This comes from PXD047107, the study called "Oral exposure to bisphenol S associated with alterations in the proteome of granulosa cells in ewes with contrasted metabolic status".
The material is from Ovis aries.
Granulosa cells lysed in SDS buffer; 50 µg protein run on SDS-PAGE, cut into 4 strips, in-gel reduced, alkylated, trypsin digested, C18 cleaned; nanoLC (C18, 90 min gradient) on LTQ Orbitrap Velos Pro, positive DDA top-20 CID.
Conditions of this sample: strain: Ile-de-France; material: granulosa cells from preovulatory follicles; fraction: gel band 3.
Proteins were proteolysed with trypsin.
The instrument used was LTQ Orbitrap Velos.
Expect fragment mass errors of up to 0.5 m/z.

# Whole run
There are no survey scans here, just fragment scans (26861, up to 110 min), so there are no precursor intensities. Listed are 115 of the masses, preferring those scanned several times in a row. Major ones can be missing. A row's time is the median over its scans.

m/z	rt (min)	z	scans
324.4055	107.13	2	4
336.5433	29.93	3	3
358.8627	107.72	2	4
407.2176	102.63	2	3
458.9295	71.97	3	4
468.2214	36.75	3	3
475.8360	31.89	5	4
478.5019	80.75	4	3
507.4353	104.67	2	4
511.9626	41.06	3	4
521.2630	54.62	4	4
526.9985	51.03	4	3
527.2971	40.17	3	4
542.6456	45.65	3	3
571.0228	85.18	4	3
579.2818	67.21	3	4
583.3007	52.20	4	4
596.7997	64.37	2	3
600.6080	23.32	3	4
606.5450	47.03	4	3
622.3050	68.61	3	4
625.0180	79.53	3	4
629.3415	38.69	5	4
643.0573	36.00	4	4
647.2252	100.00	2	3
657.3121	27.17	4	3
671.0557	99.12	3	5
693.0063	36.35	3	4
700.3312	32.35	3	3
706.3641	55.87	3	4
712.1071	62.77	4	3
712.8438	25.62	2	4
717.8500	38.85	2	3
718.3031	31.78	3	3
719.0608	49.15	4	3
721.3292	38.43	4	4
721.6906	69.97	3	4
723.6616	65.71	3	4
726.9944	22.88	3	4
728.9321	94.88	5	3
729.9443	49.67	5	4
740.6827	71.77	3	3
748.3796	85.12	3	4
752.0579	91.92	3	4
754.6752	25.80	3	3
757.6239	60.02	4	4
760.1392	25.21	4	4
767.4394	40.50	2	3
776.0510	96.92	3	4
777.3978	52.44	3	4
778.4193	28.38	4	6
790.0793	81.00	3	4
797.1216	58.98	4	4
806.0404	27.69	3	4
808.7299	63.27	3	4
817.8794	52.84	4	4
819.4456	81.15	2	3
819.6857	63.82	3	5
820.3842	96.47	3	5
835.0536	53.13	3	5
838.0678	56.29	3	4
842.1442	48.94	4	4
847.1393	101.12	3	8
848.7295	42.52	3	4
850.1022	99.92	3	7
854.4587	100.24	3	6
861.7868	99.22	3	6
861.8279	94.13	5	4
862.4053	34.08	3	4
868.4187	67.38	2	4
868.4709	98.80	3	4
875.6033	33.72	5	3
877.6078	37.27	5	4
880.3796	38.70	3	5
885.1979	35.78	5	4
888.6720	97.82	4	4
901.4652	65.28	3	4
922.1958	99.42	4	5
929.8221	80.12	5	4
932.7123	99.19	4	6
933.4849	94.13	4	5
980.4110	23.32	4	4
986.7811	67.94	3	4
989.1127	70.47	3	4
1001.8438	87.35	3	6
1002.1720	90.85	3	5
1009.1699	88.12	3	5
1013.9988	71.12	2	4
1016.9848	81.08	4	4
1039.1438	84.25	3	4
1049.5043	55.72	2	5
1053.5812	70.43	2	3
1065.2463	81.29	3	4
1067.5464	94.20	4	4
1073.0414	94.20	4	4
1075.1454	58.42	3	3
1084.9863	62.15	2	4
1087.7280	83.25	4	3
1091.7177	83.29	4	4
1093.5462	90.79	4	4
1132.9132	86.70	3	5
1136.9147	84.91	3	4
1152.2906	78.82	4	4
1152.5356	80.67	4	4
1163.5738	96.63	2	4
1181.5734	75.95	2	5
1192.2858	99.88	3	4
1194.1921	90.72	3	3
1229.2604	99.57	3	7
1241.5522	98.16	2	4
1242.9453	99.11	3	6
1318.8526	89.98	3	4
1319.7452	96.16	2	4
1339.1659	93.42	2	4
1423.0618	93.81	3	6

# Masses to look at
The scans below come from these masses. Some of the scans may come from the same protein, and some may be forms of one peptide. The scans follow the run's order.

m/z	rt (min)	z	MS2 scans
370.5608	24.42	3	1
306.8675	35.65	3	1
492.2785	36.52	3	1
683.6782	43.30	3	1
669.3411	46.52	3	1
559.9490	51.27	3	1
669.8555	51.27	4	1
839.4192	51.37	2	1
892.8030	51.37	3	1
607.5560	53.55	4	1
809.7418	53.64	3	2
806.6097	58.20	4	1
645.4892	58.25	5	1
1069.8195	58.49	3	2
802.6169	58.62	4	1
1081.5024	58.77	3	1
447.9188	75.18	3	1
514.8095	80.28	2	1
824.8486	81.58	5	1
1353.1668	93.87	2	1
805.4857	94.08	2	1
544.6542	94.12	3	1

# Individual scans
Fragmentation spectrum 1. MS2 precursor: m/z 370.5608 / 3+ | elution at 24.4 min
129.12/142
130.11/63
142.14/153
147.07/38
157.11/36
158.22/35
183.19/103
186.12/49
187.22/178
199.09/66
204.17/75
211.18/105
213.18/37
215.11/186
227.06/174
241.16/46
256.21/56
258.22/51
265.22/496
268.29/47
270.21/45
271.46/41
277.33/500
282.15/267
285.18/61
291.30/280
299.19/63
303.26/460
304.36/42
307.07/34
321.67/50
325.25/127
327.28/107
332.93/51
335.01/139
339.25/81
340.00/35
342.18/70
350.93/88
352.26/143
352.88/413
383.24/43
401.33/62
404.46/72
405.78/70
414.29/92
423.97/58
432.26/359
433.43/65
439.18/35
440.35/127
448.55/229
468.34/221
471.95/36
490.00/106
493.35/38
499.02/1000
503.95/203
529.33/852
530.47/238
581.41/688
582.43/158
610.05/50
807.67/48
Fragment assignments:
mz,ion
129.12,y1-H2O
147.07,y1
187.22,a2 or y2-NH3
204.17,y2
215.11,b2
265.22,y5^2+
285.18,y3-H2O
291.30,b5^2+
303.26,y3
321.67,y6^2+
404.46,b7^2+
414.29,y4-H2O
432.26,y4
433.43,y4 isotope
440.35,a4
448.55,y8^2+
468.34,b4
490.00,y9-H2O^2+
499.02,y9^2+
529.33,y5
530.47,y5 isotope
581.41,b5
582.43,b5 isotope
Match: ITRPLPEVGK
Conf.: very high
Source protein: Beta-1,4-galactosyltransferase 4 (B4GALT4, A0AC11ANP2)

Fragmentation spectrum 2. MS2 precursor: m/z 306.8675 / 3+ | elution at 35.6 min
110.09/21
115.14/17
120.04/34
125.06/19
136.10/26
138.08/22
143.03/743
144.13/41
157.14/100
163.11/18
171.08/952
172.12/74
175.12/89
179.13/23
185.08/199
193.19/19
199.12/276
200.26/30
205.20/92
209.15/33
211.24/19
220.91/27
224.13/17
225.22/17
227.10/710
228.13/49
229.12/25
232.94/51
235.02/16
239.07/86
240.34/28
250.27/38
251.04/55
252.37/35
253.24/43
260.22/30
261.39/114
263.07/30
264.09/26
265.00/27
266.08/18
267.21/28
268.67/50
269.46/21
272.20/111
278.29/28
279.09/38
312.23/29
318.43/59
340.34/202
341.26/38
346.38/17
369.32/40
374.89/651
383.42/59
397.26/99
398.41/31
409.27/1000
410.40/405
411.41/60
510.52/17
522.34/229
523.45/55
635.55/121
Fragment assignments:
mz,ion
110.09,immonium H
143.03,a2
157.14,y1-H2O
171.08,b2
175.12,y1
199.12,b4^2+
205.20,y3^2+
312.23,y2
374.89,y6^2+
397.26,b4
398.41,b4 isotope
409.27,y3
522.34,y4
523.45,y4 isotope
635.55,y5
Match: VAILIPHR
Conf.: very high
Source protein: Beta-1,4-galactosyltransferase 4 (B4GALT4, A0AC11ANP2)

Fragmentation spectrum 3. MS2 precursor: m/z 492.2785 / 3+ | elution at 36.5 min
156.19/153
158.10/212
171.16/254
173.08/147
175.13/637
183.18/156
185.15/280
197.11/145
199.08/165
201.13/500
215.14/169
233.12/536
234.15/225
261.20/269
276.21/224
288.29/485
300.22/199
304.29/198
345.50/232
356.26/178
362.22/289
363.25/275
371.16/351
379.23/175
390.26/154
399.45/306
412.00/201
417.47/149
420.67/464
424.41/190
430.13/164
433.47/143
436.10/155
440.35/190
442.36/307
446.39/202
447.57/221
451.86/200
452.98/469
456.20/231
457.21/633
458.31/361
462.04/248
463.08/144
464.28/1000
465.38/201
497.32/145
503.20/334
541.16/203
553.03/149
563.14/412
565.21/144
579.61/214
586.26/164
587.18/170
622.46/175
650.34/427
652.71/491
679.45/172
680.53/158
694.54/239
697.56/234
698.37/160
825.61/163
Fragment assignments:
mz,ion
158.10,y1-NH3
171.16,b2
175.13,y1
276.21,y2
300.22,b3
363.25,y3
371.16,b4
446.39,y8^2+
457.21,b10^2+
464.28,y4
465.38,y4 isotope
503.20,y10^2+
553.03,y11^2+
563.14,y5
650.34,y6
652.71,y13^2+
Match: GIEAVGGKLSVTSTR
Conf.: very high
Source protein: Cytochrome b-c1 complex subunit 2, mitochondrial (JEQ12_012408, A0A835ZMM2)

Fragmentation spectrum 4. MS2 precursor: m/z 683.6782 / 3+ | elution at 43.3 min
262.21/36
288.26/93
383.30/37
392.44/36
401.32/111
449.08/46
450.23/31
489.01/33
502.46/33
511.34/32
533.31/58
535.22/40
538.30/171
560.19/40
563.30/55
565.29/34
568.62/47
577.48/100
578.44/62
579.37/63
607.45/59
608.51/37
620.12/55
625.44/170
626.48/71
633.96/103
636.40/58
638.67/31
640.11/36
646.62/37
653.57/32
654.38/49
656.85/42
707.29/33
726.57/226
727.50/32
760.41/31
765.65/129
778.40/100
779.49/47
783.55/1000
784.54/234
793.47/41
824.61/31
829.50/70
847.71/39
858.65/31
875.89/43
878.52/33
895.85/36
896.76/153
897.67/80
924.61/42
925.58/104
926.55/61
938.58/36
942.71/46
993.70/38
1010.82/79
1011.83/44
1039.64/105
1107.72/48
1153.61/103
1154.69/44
Fragment assignments:
mz,ion
288.26,y2
401.32,y3
535.22,b5
538.30,y4
577.48,b10^2+
607.45,y5-H2O
625.44,y5
626.48,y5 isotope
633.96,b11^2+
726.57,y6
727.50,y6 isotope
760.41,b7-H2O
765.65,y7-H2O
778.40,b7
779.49,b7 isotope
783.55,y7
784.54,y7 isotope
896.76,y8
897.67,y8 isotope
925.58,b8
926.55,b8 isotope
1010.82,y9
1011.83,y9 isotope
1039.64,b9
1153.61,b10
1154.69,b10 isotope
Match: AGSRYENFNNLGTSHLLR
Conf.: very high
Source protein: Cytochrome b-c1 complex subunit 2, mitochondrial (JEQ12_012408, A0A835ZMM2)

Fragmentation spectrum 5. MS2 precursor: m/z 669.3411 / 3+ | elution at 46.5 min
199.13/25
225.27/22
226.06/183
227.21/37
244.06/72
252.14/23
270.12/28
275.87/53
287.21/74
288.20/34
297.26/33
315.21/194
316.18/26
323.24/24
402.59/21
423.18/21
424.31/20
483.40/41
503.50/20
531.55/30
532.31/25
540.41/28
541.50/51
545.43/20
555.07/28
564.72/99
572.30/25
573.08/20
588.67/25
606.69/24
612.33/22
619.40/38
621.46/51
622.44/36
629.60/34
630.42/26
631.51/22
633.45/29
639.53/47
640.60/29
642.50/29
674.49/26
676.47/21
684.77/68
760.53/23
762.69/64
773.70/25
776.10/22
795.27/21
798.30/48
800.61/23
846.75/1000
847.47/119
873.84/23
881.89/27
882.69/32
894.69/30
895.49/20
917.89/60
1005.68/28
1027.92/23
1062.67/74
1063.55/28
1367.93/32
Fragment assignments:
mz,ion
226.06,b3-H2O
297.26,b4-H2O
315.21,b4
423.18,y3
483.40,b6
540.41,b7
564.72,y15^3+
621.46,b8-H2O
639.53,b8
846.75,y15^2+
847.47,b10-NH3
1005.68,y8
1367.93,y11
Match: ATAAPAGVPQHPQDLEFTR
Conf.: very high
Source protein: Cytochrome b-c1 complex subunit 2, mitochondrial (JEQ12_012408, A0A835ZMM2)

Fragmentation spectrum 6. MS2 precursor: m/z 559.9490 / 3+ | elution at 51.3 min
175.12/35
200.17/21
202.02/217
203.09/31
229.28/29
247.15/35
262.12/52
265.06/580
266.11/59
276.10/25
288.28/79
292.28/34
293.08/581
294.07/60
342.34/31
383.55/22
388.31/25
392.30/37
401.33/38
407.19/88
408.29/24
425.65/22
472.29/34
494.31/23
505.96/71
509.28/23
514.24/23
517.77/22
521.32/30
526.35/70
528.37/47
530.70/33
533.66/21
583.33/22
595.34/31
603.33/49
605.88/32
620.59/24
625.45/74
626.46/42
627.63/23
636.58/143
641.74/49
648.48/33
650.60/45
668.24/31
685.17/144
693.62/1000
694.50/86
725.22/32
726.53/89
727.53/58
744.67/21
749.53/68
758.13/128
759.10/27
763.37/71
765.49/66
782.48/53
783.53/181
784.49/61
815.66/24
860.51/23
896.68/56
Against scan 4, the neutral mass is about 371.19 Da lighter. The peaks in common include that scan's y2, y3, y5, y6, y7 and y8. Moved by the same mass: scan 4's b7 to 407.19 (b3 here).
Fragment assignments:
mz,ion
175.12,y1
265.06,a2
288.28,y2
293.08,b2
401.33,y3
407.19,b3
408.29,b3 isotope
625.45,y5
636.58,y11^2+
685.17,y12-NH3^2+
693.62,y12^2+
726.53,y6
758.13,y13^2+
783.53,y7
784.49,y7 isotope
896.68,y8
Match: YENFNNLGTSHLLR
Conf.: very high
Source protein: Cytochrome b-c1 complex subunit 2, mitochondrial (JEQ12_012408, A0A835ZMM2)

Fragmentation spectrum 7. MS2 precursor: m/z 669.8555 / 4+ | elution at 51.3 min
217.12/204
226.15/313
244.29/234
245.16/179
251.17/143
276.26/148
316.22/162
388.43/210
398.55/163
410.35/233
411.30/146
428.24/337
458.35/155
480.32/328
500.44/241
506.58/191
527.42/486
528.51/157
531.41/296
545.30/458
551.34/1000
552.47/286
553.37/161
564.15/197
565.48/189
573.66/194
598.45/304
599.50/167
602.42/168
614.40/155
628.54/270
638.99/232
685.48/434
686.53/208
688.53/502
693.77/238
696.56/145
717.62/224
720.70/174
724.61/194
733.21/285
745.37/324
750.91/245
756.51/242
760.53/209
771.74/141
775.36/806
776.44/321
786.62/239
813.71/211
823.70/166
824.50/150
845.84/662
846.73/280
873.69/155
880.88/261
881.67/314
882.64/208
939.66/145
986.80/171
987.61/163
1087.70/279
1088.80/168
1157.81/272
Fragment assignments:
mz,ion
276.26,y5^2+
410.35,b4-H2O
428.24,b4
458.35,y8^2+
480.32,y4
527.42,b5
528.51,b5 isotope
545.30,b15^3+
551.34,y5
552.47,y5 isotope
598.45,b6
688.53,y6
717.62,y19^3+ or a7
733.21,y13^2+ or b20^3+
745.37,b7
760.53,b14^2+
845.84,y15^2+
873.69,b8
881.67,b16^2+
1157.81,y10
Match: IDKAVAFQNPQAHVIENLHAAAYR
Conf.: very high
Source protein: Cytochrome b-c1 complex subunit 2, mitochondrial (JEQ12_012408, A0A835ZMM2)

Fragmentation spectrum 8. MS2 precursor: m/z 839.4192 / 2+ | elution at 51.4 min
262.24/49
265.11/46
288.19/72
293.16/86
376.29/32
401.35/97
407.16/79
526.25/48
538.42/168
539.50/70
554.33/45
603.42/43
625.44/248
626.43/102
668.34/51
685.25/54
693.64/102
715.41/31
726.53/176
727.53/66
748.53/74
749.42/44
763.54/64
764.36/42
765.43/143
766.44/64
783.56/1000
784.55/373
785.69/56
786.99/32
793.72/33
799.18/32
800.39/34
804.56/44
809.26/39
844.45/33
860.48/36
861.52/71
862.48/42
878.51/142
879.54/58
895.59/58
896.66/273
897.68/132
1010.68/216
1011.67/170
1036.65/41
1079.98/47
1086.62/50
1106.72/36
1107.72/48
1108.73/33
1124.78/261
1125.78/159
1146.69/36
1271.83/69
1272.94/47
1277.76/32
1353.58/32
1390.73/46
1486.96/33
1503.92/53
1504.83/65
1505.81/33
Same neutral mass as scan 6, at another charge and at about the same time. Shared peaks include scan 6's b3, y2, y3, y5, y6, y7, y8 and y12^2+.
Fragment assignments:
mz,ion
265.11,a2
288.19,y2
293.16,b2
401.35,y3
407.16,b3
526.25,a4
538.42,y4
539.50,y4 isotope
554.33,b4
625.44,y5
626.43,y5 isotope
668.34,b5
693.64,y12^2+
726.53,y6
727.53,y6 isotope
765.43,b6-NH3 or y7-H2O
783.56,y7
784.55,y7 isotope
878.51,b7-NH3 or y8-H2O
895.59,b7
896.66,y8
897.68,y8 isotope
1010.68,y9
1011.67,y9 isotope
1036.65,b9-NH3
1106.72,y10-H2O
1107.72,y10-NH3
1108.73,y10-NH3 isotope
1124.78,y10
1125.78,y10 isotope
1271.83,y11
1272.94,y11 isotope
1277.76,b11
1390.73,b12
1503.92,b13
Match: YENFNNLGTSHLLR
Conf.: very high
Source protein: Cytochrome b-c1 complex subunit 2, mitochondrial (JEQ12_012408, A0A835ZMM2)

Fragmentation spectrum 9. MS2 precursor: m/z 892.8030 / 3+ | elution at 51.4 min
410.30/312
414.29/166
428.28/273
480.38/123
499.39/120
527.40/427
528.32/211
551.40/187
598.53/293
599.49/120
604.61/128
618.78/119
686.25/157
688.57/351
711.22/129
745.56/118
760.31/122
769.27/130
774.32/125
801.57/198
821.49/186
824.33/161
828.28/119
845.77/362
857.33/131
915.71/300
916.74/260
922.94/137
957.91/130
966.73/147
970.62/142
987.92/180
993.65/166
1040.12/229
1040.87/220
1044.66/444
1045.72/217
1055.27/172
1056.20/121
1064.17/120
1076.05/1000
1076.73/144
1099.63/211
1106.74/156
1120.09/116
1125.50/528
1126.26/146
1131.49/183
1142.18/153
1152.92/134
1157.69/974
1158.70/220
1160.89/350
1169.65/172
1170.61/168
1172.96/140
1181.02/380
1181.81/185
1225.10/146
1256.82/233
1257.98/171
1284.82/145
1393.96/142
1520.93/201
Same neutral mass as scan 7, in a different charge state and at about the same time. Recurring here: that scan's b5, b6, b7, y4, y5, y6, y10 and y15^2+.
Fragment assignments:
mz,ion
410.30,b4-H2O
428.28,b4
480.38,y4
527.40,b5
551.40,y5
598.53,b6
599.49,b6 isotope
688.57,y6
711.22,b13^2+
745.56,b7
801.57,y7
845.77,y15^2+
915.71,y8
966.73,y17^2+
970.62,b9-NH3
1040.12,y18^2+
1044.66,y9
1045.72,y9 isotope
1076.05,y19^2+
1125.50,y20^2+
1157.69,y10
1158.70,y10 isotope
1160.89,y21^2+
1225.10,y22^2+
1256.82,y11
1257.98,y11 isotope
1393.96,y12
Match: IDKAVAFQNPQAHVIENLHAAAYR
Conf.: very high
Source protein: Cytochrome b-c1 complex subunit 2, mitochondrial (JEQ12_012408, A0A835ZMM2)

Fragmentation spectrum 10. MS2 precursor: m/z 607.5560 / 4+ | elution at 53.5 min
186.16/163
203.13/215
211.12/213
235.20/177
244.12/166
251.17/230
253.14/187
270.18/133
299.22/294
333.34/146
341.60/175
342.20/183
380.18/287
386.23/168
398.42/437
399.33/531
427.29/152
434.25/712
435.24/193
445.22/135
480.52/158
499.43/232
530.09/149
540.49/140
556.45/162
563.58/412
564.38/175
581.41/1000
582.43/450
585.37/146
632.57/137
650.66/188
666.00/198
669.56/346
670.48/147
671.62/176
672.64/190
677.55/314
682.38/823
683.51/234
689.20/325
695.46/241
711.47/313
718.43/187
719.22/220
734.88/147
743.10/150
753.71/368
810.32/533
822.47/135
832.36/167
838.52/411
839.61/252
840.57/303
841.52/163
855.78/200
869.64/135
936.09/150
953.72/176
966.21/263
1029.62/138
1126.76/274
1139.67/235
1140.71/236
Fragment assignments:
mz,ion
299.22,b3
333.34,y3
398.42,b4
434.25,y4
435.24,y4 isotope
499.43,b5
581.41,y5
582.43,y5 isotope
669.56,y11^2+
677.55,y17^3+
711.47,b7
718.43,y6
832.36,y7
840.57,b8
841.52,b8 isotope
855.78,b15^2+
953.72,b9
Match: IGKVTPDELHDYVQNHFTSAR
Conf.: very high
Source protein: Cytochrome b-c1 complex subunit 2, mitochondrial (JEQ12_012408, A0A835ZMM2)

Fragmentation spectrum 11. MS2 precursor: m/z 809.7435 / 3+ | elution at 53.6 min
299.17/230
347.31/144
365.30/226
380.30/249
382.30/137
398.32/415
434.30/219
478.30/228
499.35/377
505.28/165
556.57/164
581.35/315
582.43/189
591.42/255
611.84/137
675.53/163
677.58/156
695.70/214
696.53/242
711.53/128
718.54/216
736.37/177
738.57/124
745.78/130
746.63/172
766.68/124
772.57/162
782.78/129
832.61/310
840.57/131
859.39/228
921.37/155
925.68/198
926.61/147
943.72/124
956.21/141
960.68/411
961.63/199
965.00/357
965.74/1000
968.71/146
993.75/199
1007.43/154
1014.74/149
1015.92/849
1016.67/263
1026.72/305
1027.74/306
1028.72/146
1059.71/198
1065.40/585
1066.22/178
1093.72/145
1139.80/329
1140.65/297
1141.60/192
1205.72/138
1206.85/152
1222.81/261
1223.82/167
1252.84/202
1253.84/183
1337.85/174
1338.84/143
The same neutral mass as scan 10, in a different charge state and at about the same time. Recurring here: that scan's b5, b7, b8, y4, y5, y6, y7 and y17^3+.
Fragment assignments:
mz,ion
299.17,b3
380.30,b4-H2O
398.32,b4
434.30,y4
499.35,b5
581.35,y5
611.84,y10^2+
677.58,y17^3+
711.53,b7
718.54,y6
832.61,y7
840.57,b8
859.39,y14^2+
960.68,y8
961.63,y8 isotope
965.00,y16^2+
1015.92,y17^2+
1059.71,y9
1065.40,y18^2+
1205.72,b11
1222.81,y10
1223.82,y10 isotope
1337.85,y11
1338.84,y11 isotope
Match: IGKVTPDELHDYVQNHFTSAR
Conf.: very high
Source protein: Cytochrome b-c1 complex subunit 2, mitochondrial (JEQ12_012408, A0A835ZMM2)

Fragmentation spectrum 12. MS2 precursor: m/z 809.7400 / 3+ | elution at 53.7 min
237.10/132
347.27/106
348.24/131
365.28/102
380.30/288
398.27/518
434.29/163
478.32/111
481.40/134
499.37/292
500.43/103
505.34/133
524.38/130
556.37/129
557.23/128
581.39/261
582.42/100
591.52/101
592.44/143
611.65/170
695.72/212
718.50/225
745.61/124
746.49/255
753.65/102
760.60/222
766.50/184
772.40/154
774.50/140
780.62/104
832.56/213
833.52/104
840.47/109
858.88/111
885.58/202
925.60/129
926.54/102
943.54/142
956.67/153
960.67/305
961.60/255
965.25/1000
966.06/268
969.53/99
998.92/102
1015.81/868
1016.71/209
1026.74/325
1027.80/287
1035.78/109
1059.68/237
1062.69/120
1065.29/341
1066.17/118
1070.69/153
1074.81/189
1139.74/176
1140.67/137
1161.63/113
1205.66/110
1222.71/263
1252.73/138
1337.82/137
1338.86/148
The same neutral mass as scan 10, at another charge and at about the same time. Shared peaks include that scan's b4, b5, b8, y4, y5, y6 and y7.
Fragment assignments:
mz,ion
398.27,b4
434.29,y4
481.40,b5-H2O
499.37,b5
500.43,b5 isotope
581.39,y5
582.42,y5 isotope
718.50,y6
832.56,y7
833.52,y7 isotope
840.47,b8
858.88,y14^2+
925.60,a9
943.54,y8-NH3
960.67,y8
965.25,y16^2+
1015.81,y17^2+
1059.68,y9
1065.29,y18^2+
1205.66,b11 or y10-NH3
1222.71,y10
1337.82,y11
Match: IGKVTPDELHDYVQNHFTSAR
Conf.: very high
Source protein: Cytochrome b-c1 complex subunit 2, mitochondrial (JEQ12_012408, A0A835ZMM2)

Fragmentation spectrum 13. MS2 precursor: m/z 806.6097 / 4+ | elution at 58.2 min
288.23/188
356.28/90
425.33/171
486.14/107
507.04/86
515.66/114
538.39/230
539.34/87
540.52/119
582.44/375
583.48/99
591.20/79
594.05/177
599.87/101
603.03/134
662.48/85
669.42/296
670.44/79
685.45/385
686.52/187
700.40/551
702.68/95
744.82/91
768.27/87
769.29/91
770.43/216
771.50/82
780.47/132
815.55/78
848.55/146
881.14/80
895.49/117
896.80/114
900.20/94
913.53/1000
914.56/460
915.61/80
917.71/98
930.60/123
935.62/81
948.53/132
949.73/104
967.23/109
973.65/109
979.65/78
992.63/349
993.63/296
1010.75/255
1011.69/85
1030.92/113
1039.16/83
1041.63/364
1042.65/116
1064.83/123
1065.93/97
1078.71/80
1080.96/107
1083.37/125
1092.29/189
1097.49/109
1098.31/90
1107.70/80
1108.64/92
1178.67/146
Fragment assignments: -
Match: not identified

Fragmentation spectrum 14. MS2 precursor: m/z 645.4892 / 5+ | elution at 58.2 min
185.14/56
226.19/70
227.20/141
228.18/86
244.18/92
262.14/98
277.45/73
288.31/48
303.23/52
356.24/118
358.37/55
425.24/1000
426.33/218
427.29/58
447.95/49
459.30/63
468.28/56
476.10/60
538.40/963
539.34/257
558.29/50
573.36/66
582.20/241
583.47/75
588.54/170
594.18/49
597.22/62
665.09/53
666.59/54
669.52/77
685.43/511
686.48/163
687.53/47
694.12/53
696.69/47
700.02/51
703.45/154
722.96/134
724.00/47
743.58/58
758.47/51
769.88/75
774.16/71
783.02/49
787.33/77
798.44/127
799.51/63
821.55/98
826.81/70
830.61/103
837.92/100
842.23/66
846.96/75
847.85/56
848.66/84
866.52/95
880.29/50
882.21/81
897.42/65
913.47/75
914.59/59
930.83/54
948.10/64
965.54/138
Fragment assignments:
mz,ion
227.20,b4^2+
244.18,y2-H2O
262.14,y2
356.24,b3
425.24,y3
426.33,y3 isotope
468.28,y7^2+
538.40,y4
539.34,y4 isotope
582.20,b5
669.52,b6
685.43,y5
686.48,y5 isotope
722.96,y12^2+
783.02,b14^2+
798.44,b7
799.51,b7 isotope
821.55,y14-H2O^2+
830.61,y14^2+
848.66,y6
913.47,b8
Match: ARQPESEDKYGTTTSQLDADGSYFLYSR with a potassium ion in place of a proton (+37.956 Da) (unlocalised)
Conf.: high
Source protein: Uncharacterized protein (A0AC11DIZ4)

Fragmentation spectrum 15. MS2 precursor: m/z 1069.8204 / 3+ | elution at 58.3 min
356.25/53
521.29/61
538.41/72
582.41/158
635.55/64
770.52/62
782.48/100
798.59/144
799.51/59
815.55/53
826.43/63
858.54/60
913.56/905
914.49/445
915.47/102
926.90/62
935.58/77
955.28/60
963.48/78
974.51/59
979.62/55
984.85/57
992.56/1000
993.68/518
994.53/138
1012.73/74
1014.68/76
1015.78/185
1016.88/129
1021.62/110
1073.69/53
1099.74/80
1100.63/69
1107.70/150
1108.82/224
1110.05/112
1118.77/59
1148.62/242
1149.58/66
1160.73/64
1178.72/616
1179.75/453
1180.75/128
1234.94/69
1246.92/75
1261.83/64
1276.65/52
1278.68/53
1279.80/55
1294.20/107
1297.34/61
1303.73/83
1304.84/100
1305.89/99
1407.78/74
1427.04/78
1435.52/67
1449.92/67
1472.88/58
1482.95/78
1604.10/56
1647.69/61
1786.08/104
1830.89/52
Compared with scan 14, the neutral mass is about 15.97 Da lighter. Shared peaks include scan 14's b3, b5, b7, b8 and y4.
Fragment assignments:
mz,ion
356.25,b3
538.41,y4
582.41,b5
770.52,a7
798.59,b7
799.51,b7 isotope
826.43,b15^2+
913.56,b8
914.49,b8 isotope
935.58,y7
992.56,y8
993.68,y8 isotope
1015.78,b18^2+
1099.74,b20-H2O^2+
1107.70,y9
1108.82,b20^2+
1160.73,y10-H2O
1178.72,y10
1179.75,y10 isotope
1304.84,y23-H2O^2+
1427.04,y25^2+
Match: ARQPESEDKYGTTTSQLDADGSYFLYSR with a sodium ion in place of a proton (+21.982 Da) (unlocalised)
Conf.: high
Source protein: Uncharacterized protein (A0AC11DIZ4)

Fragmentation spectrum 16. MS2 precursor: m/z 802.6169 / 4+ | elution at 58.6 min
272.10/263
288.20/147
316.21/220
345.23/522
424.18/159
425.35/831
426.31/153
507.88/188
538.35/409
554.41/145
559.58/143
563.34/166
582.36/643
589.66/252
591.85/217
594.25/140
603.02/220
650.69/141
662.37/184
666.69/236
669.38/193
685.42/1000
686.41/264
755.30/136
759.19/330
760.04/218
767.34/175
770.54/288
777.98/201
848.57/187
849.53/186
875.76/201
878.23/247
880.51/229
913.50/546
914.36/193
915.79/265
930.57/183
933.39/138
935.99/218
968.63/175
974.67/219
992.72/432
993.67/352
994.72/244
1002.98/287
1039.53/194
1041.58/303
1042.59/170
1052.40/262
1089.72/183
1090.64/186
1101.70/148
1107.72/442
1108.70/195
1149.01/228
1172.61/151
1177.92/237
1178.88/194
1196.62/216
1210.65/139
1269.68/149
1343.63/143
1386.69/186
Fragment assignments: -
Match: no reliable match

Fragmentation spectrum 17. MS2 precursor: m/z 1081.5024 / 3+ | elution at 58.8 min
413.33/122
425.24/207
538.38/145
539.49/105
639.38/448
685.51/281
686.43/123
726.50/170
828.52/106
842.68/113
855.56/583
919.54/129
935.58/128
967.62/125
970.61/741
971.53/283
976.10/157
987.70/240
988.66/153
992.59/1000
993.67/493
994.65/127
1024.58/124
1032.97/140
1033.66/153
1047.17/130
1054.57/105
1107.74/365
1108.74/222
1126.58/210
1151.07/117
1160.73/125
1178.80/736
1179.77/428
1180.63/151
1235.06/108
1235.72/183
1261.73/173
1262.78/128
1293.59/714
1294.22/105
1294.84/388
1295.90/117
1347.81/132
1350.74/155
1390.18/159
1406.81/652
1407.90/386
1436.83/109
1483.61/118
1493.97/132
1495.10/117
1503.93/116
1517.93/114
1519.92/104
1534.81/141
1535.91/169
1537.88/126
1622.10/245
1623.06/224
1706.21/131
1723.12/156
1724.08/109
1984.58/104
Compared with scan 14, the neutral mass is about 19.08 Da heavier. Recurring here: that scan's y3, y4 and y5.
Fragment assignments:
mz,ion
413.33,b3
425.24,y3
538.38,y4
639.38,b5
685.51,y5
686.43,y5 isotope
726.50,b6
855.56,b7
935.58,y7
970.61,b8
971.53,b8 isotope
992.59,y8
993.67,y8 isotope
1032.97,b18^2+ or y27-H2O^3+
1107.74,y9
1108.74,y9 isotope
1160.73,y10-H2O
1178.80,y10
1179.77,y10 isotope
1261.73,b10
1262.78,b10 isotope
1293.59,y11
1406.81,y12
1407.90,y12 isotope
1534.81,y13
1622.10,y14 or b14
1723.12,y15
1724.08,y15 isotope
Match: [+57.0215]-ARQPESEDKYGTTTSQLDADGSYFLYSR
Conf.: moderate
Source protein: Uncharacterized protein (A0AC11DIZ4), if the peptide is right

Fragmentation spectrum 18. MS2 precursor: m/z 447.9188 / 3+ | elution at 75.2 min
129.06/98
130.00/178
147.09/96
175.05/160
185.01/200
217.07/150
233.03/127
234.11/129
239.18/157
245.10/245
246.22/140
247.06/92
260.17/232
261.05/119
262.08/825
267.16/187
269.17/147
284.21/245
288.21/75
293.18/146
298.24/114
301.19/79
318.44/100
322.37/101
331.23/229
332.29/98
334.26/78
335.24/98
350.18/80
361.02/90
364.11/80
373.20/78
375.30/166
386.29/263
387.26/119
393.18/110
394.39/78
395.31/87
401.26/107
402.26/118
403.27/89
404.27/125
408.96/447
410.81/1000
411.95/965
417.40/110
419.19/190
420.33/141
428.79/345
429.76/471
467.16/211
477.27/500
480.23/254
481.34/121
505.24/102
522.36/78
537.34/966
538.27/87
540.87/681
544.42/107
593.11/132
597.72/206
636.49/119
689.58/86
Fragment assignments:
mz,ion
175.05,y1
234.11,a2
262.08,b2
288.21,b5-H2O^2+
375.30,y6^2+
408.96,b3
410.81,y7^2+
467.16,y8^2+
505.24,b4-NH3
522.36,b4
537.34,y4
538.27,y4 isotope
540.87,y9^2+
597.72,y10^2+
Match: FNFLALVPHQR
Conf.: very high
Source protein: NADH:ubiquinone oxidoreductase complex assembly factor 7 (NDUFAF7, A0AC11AL37)

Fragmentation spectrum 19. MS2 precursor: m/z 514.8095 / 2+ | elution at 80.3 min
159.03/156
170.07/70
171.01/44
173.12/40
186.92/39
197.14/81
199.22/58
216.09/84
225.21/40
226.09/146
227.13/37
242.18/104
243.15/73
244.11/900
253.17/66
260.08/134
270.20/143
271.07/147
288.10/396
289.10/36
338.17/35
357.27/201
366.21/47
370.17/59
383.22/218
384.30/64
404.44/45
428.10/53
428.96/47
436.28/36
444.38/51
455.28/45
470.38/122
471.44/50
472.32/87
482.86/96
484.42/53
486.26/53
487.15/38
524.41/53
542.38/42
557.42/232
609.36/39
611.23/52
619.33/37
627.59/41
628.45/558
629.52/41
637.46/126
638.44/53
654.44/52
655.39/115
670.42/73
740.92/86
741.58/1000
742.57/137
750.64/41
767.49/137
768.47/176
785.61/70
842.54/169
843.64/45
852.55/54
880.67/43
Fragment assignments:
mz,ion
244.11,y2
260.08,a2
270.20,b2-H2O
288.10,b2
357.27,y3
383.22,b3-H2O
384.30,b3-H2O isotope
470.38,y4
471.44,y4 isotope
472.32,b4
557.42,y5
628.45,y6
629.52,y6 isotope
654.44,b6-H2O
741.58,y7
742.57,y7 isotope
767.49,b7-H2O
785.61,b7
842.54,y8
843.64,y8 isotope
Match: WTIASLIPK
Conf.: very high
Source protein: Coagulation factor V (F5, A0AC11E8K1)

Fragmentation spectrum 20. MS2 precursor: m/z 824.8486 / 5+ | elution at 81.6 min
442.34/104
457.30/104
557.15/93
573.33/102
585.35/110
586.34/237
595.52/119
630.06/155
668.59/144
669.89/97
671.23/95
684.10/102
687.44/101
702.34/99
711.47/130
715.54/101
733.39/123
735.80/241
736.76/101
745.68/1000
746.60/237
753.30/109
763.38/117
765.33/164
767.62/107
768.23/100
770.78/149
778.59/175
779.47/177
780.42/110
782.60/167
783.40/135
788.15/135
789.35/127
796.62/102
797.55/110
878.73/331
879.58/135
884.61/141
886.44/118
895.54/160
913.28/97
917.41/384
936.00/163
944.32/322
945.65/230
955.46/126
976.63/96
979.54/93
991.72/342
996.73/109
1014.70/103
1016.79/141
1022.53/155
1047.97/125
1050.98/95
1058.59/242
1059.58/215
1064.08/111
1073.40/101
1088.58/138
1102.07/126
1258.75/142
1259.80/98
Fragment assignments: -
Match: no reliable match

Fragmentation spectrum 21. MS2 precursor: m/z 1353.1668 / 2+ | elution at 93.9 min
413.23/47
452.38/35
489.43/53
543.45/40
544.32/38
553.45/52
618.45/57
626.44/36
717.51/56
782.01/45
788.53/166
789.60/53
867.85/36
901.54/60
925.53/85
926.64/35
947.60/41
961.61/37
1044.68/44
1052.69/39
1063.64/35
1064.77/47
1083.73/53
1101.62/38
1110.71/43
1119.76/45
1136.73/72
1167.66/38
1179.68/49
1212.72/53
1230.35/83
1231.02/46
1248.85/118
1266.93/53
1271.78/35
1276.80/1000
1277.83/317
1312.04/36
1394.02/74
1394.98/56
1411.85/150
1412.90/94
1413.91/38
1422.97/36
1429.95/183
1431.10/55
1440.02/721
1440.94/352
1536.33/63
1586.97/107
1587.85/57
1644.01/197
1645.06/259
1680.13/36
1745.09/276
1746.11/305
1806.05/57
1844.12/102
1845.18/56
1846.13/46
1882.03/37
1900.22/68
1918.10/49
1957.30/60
Fragment assignments:
mz,ion
489.43,y3
618.45,y4
717.51,y5
788.53,y6
789.60,y6 isotope
901.54,y7
961.61,b9
1044.68,b10-H2O
1064.77,y8
1119.76,b11
1179.68,y9
1248.85,b12-H2O
1266.93,b12
1276.80,y10
1277.83,y10 isotope
1411.85,b13-H2O
1412.90,b13-H2O isotope
1422.97,y11-NH3
1429.95,b13
1431.10,b13 isotope
1440.02,y11
1440.94,y11 isotope
1586.97,y12
1587.85,y12 isotope
1644.01,y13
1745.09,y14
1746.11,y14 isotope
1844.12,y15
1845.18,y15 isotope
1900.22,b17-H2O
1918.10,b17
1957.30,y16
Match: STLSVTC[+57.0215]LVTGFYPDYIAVEWQR
Conf.: very high
Source protein: Uncharacterized protein (A0AC11DIZ4)

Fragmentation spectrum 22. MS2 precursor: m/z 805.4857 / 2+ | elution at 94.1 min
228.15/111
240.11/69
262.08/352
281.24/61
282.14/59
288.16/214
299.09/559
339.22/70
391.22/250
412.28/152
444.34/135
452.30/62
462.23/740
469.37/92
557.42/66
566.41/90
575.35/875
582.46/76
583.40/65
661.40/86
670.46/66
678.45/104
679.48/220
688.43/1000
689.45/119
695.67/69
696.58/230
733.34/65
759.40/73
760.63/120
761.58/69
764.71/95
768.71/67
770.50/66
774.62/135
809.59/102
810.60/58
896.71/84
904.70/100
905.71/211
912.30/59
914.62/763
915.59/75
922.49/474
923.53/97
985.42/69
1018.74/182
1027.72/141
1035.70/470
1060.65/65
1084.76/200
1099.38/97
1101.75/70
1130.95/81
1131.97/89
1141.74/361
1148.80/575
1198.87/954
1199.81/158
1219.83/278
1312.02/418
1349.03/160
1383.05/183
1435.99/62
Fragment assignments:
mz,ion
228.15,b2
262.08,y2
281.24,b3-H2O
299.09,b3
391.22,y3
412.28,b4
444.34,y4-H2O
452.30,b5-NH3
462.23,y4
469.37,b5
557.42,y5-H2O
566.41,b7-NH3
575.35,y5
583.40,b7
670.46,y6-H2O
678.45,b8-H2O
679.48,b8-NH3
688.43,y6
689.45,y6 isotope
696.58,b8
809.59,b9
810.60,b9 isotope
904.70,b10-H2O
914.62,y8
915.59,y8 isotope
922.49,b10
923.53,b10 isotope
1018.74,b11-NH3
1027.72,y9
1035.70,b11
1084.76,y10
1141.74,y11
1148.80,b12
1198.87,y12
1199.81,y12 isotope
1219.83,b13
1312.02,y13
1383.05,y14
1435.99,b15
Match: NLALGGGLLLLLAESR
Conf.: very high
Source protein: Surfeit locus protein 4 (JEQ12_013407, A0A6P7DT22)

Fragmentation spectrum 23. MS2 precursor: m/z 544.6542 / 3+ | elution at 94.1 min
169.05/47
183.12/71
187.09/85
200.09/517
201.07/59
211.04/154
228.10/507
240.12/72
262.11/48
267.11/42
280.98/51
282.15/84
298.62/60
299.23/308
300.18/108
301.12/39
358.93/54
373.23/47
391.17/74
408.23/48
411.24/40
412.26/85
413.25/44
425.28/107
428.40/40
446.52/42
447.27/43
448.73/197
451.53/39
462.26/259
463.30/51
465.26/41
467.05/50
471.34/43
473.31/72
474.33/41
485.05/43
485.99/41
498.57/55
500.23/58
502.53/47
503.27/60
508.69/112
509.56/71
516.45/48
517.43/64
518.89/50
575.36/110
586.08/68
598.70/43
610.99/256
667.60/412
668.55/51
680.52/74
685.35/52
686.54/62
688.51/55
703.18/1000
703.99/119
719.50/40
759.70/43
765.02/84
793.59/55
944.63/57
Fragment assignments: -
Match: no peptide assigned

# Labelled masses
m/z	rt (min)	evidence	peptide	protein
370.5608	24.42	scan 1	ITRPLPEVGK	B4GALT4
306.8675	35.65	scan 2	VAILIPHR	B4GALT4
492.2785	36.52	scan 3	GIEAVGGKLSVTSTR	Cytochrome b-c1 complex subunit 2, mitochondrial (A0A835ZMM2)
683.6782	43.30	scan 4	AGSRYENFNNLGTSHLLR	Cytochrome b-c1 complex subunit 2, mitochondrial (A0A835ZMM2)
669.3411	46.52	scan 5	ATAAPAGVPQHPQDLEFTR	Cytochrome b-c1 complex subunit 2, mitochondrial (A0A835ZMM2)
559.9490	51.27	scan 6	YENFNNLGTSHLLR	Cytochrome b-c1 complex subunit 2, mitochondrial (A0A835ZMM2)
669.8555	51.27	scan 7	IDKAVAFQNPQAHVIENLHAAAYR	Cytochrome b-c1 complex subunit 2, mitochondrial (A0A835ZMM2)
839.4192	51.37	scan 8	YENFNNLGTSHLLR	Cytochrome b-c1 complex subunit 2, mitochondrial (A0A835ZMM2)
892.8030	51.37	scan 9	IDKAVAFQNPQAHVIENLHAAAYR	Cytochrome b-c1 complex subunit 2, mitochondrial (A0A835ZMM2)
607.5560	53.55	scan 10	IGKVTPDELHDYVQNHFTSAR	Cytochrome b-c1 complex subunit 2, mitochondrial (A0A835ZMM2)
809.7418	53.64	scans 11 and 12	IGKVTPDELHDYVQNHFTSAR	Cytochrome b-c1 complex subunit 2, mitochondrial (A0A835ZMM2)
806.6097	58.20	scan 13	unassigned	-
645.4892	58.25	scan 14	ARQPESEDKYGTTTSQLDADGSYFLYSR + a potassium ion in place of a proton (+37.956 Da) (site open)	Uncharacterized protein (A0AC11DIZ4)
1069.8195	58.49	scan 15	ARQPESEDKYGTTTSQLDADGSYFLYSR + a sodium ion in place of a proton (+21.982 Da) (site open)	Uncharacterized protein (A0AC11DIZ4)
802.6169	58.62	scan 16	unassigned	-
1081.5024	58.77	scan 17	[+57.0215]-ARQPESEDKYGTTTSQLDADGSYFLYSR (uncertain)	Uncharacterized protein (A0AC11DIZ4), if the peptide is right
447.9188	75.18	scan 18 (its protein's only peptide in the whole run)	FNFLALVPHQR	NDUFAF7 (rests on one peptide)
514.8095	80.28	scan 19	WTIASLIPK	Coagulation factor V (A0AC11E8K1)
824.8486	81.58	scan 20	unassigned	-
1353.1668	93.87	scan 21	STLSVTC[+57.0215]LVTGFYPDYIAVEWQR	Uncharacterized protein (A0AC11DIZ4)
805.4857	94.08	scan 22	NLALGGGLLLLLAESR	Surfeit locus protein 4 (A0A6P7DT22)
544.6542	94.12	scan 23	unassigned	-

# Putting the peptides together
- Scans 1 and 2: 2 peptides of Beta-1,4-galactosyltransferase 4 (B4GALT4, A0AC11ANP2). These scans cover residues 124-131 and 274-283 of its 344 residues.
- Scans 3, 4, 5, 6, 7, 8, 9, 10, 11 and 12: 6 peptides of Cytochrome b-c1 complex subunit 2, mitochondrial (JEQ12_012408, A0A835ZMM2). These scans cover residues 911-929, 954-971, 989-1003, 1047-1070 and 1084-1104 of its 1340 residues.
- Scans 14, 15 and 21: 2 peptides of Uncharacterized protein (A0AC11DIZ4). These scans cover residues 536-586 of its 624 residues. Scan 17 may belong here too.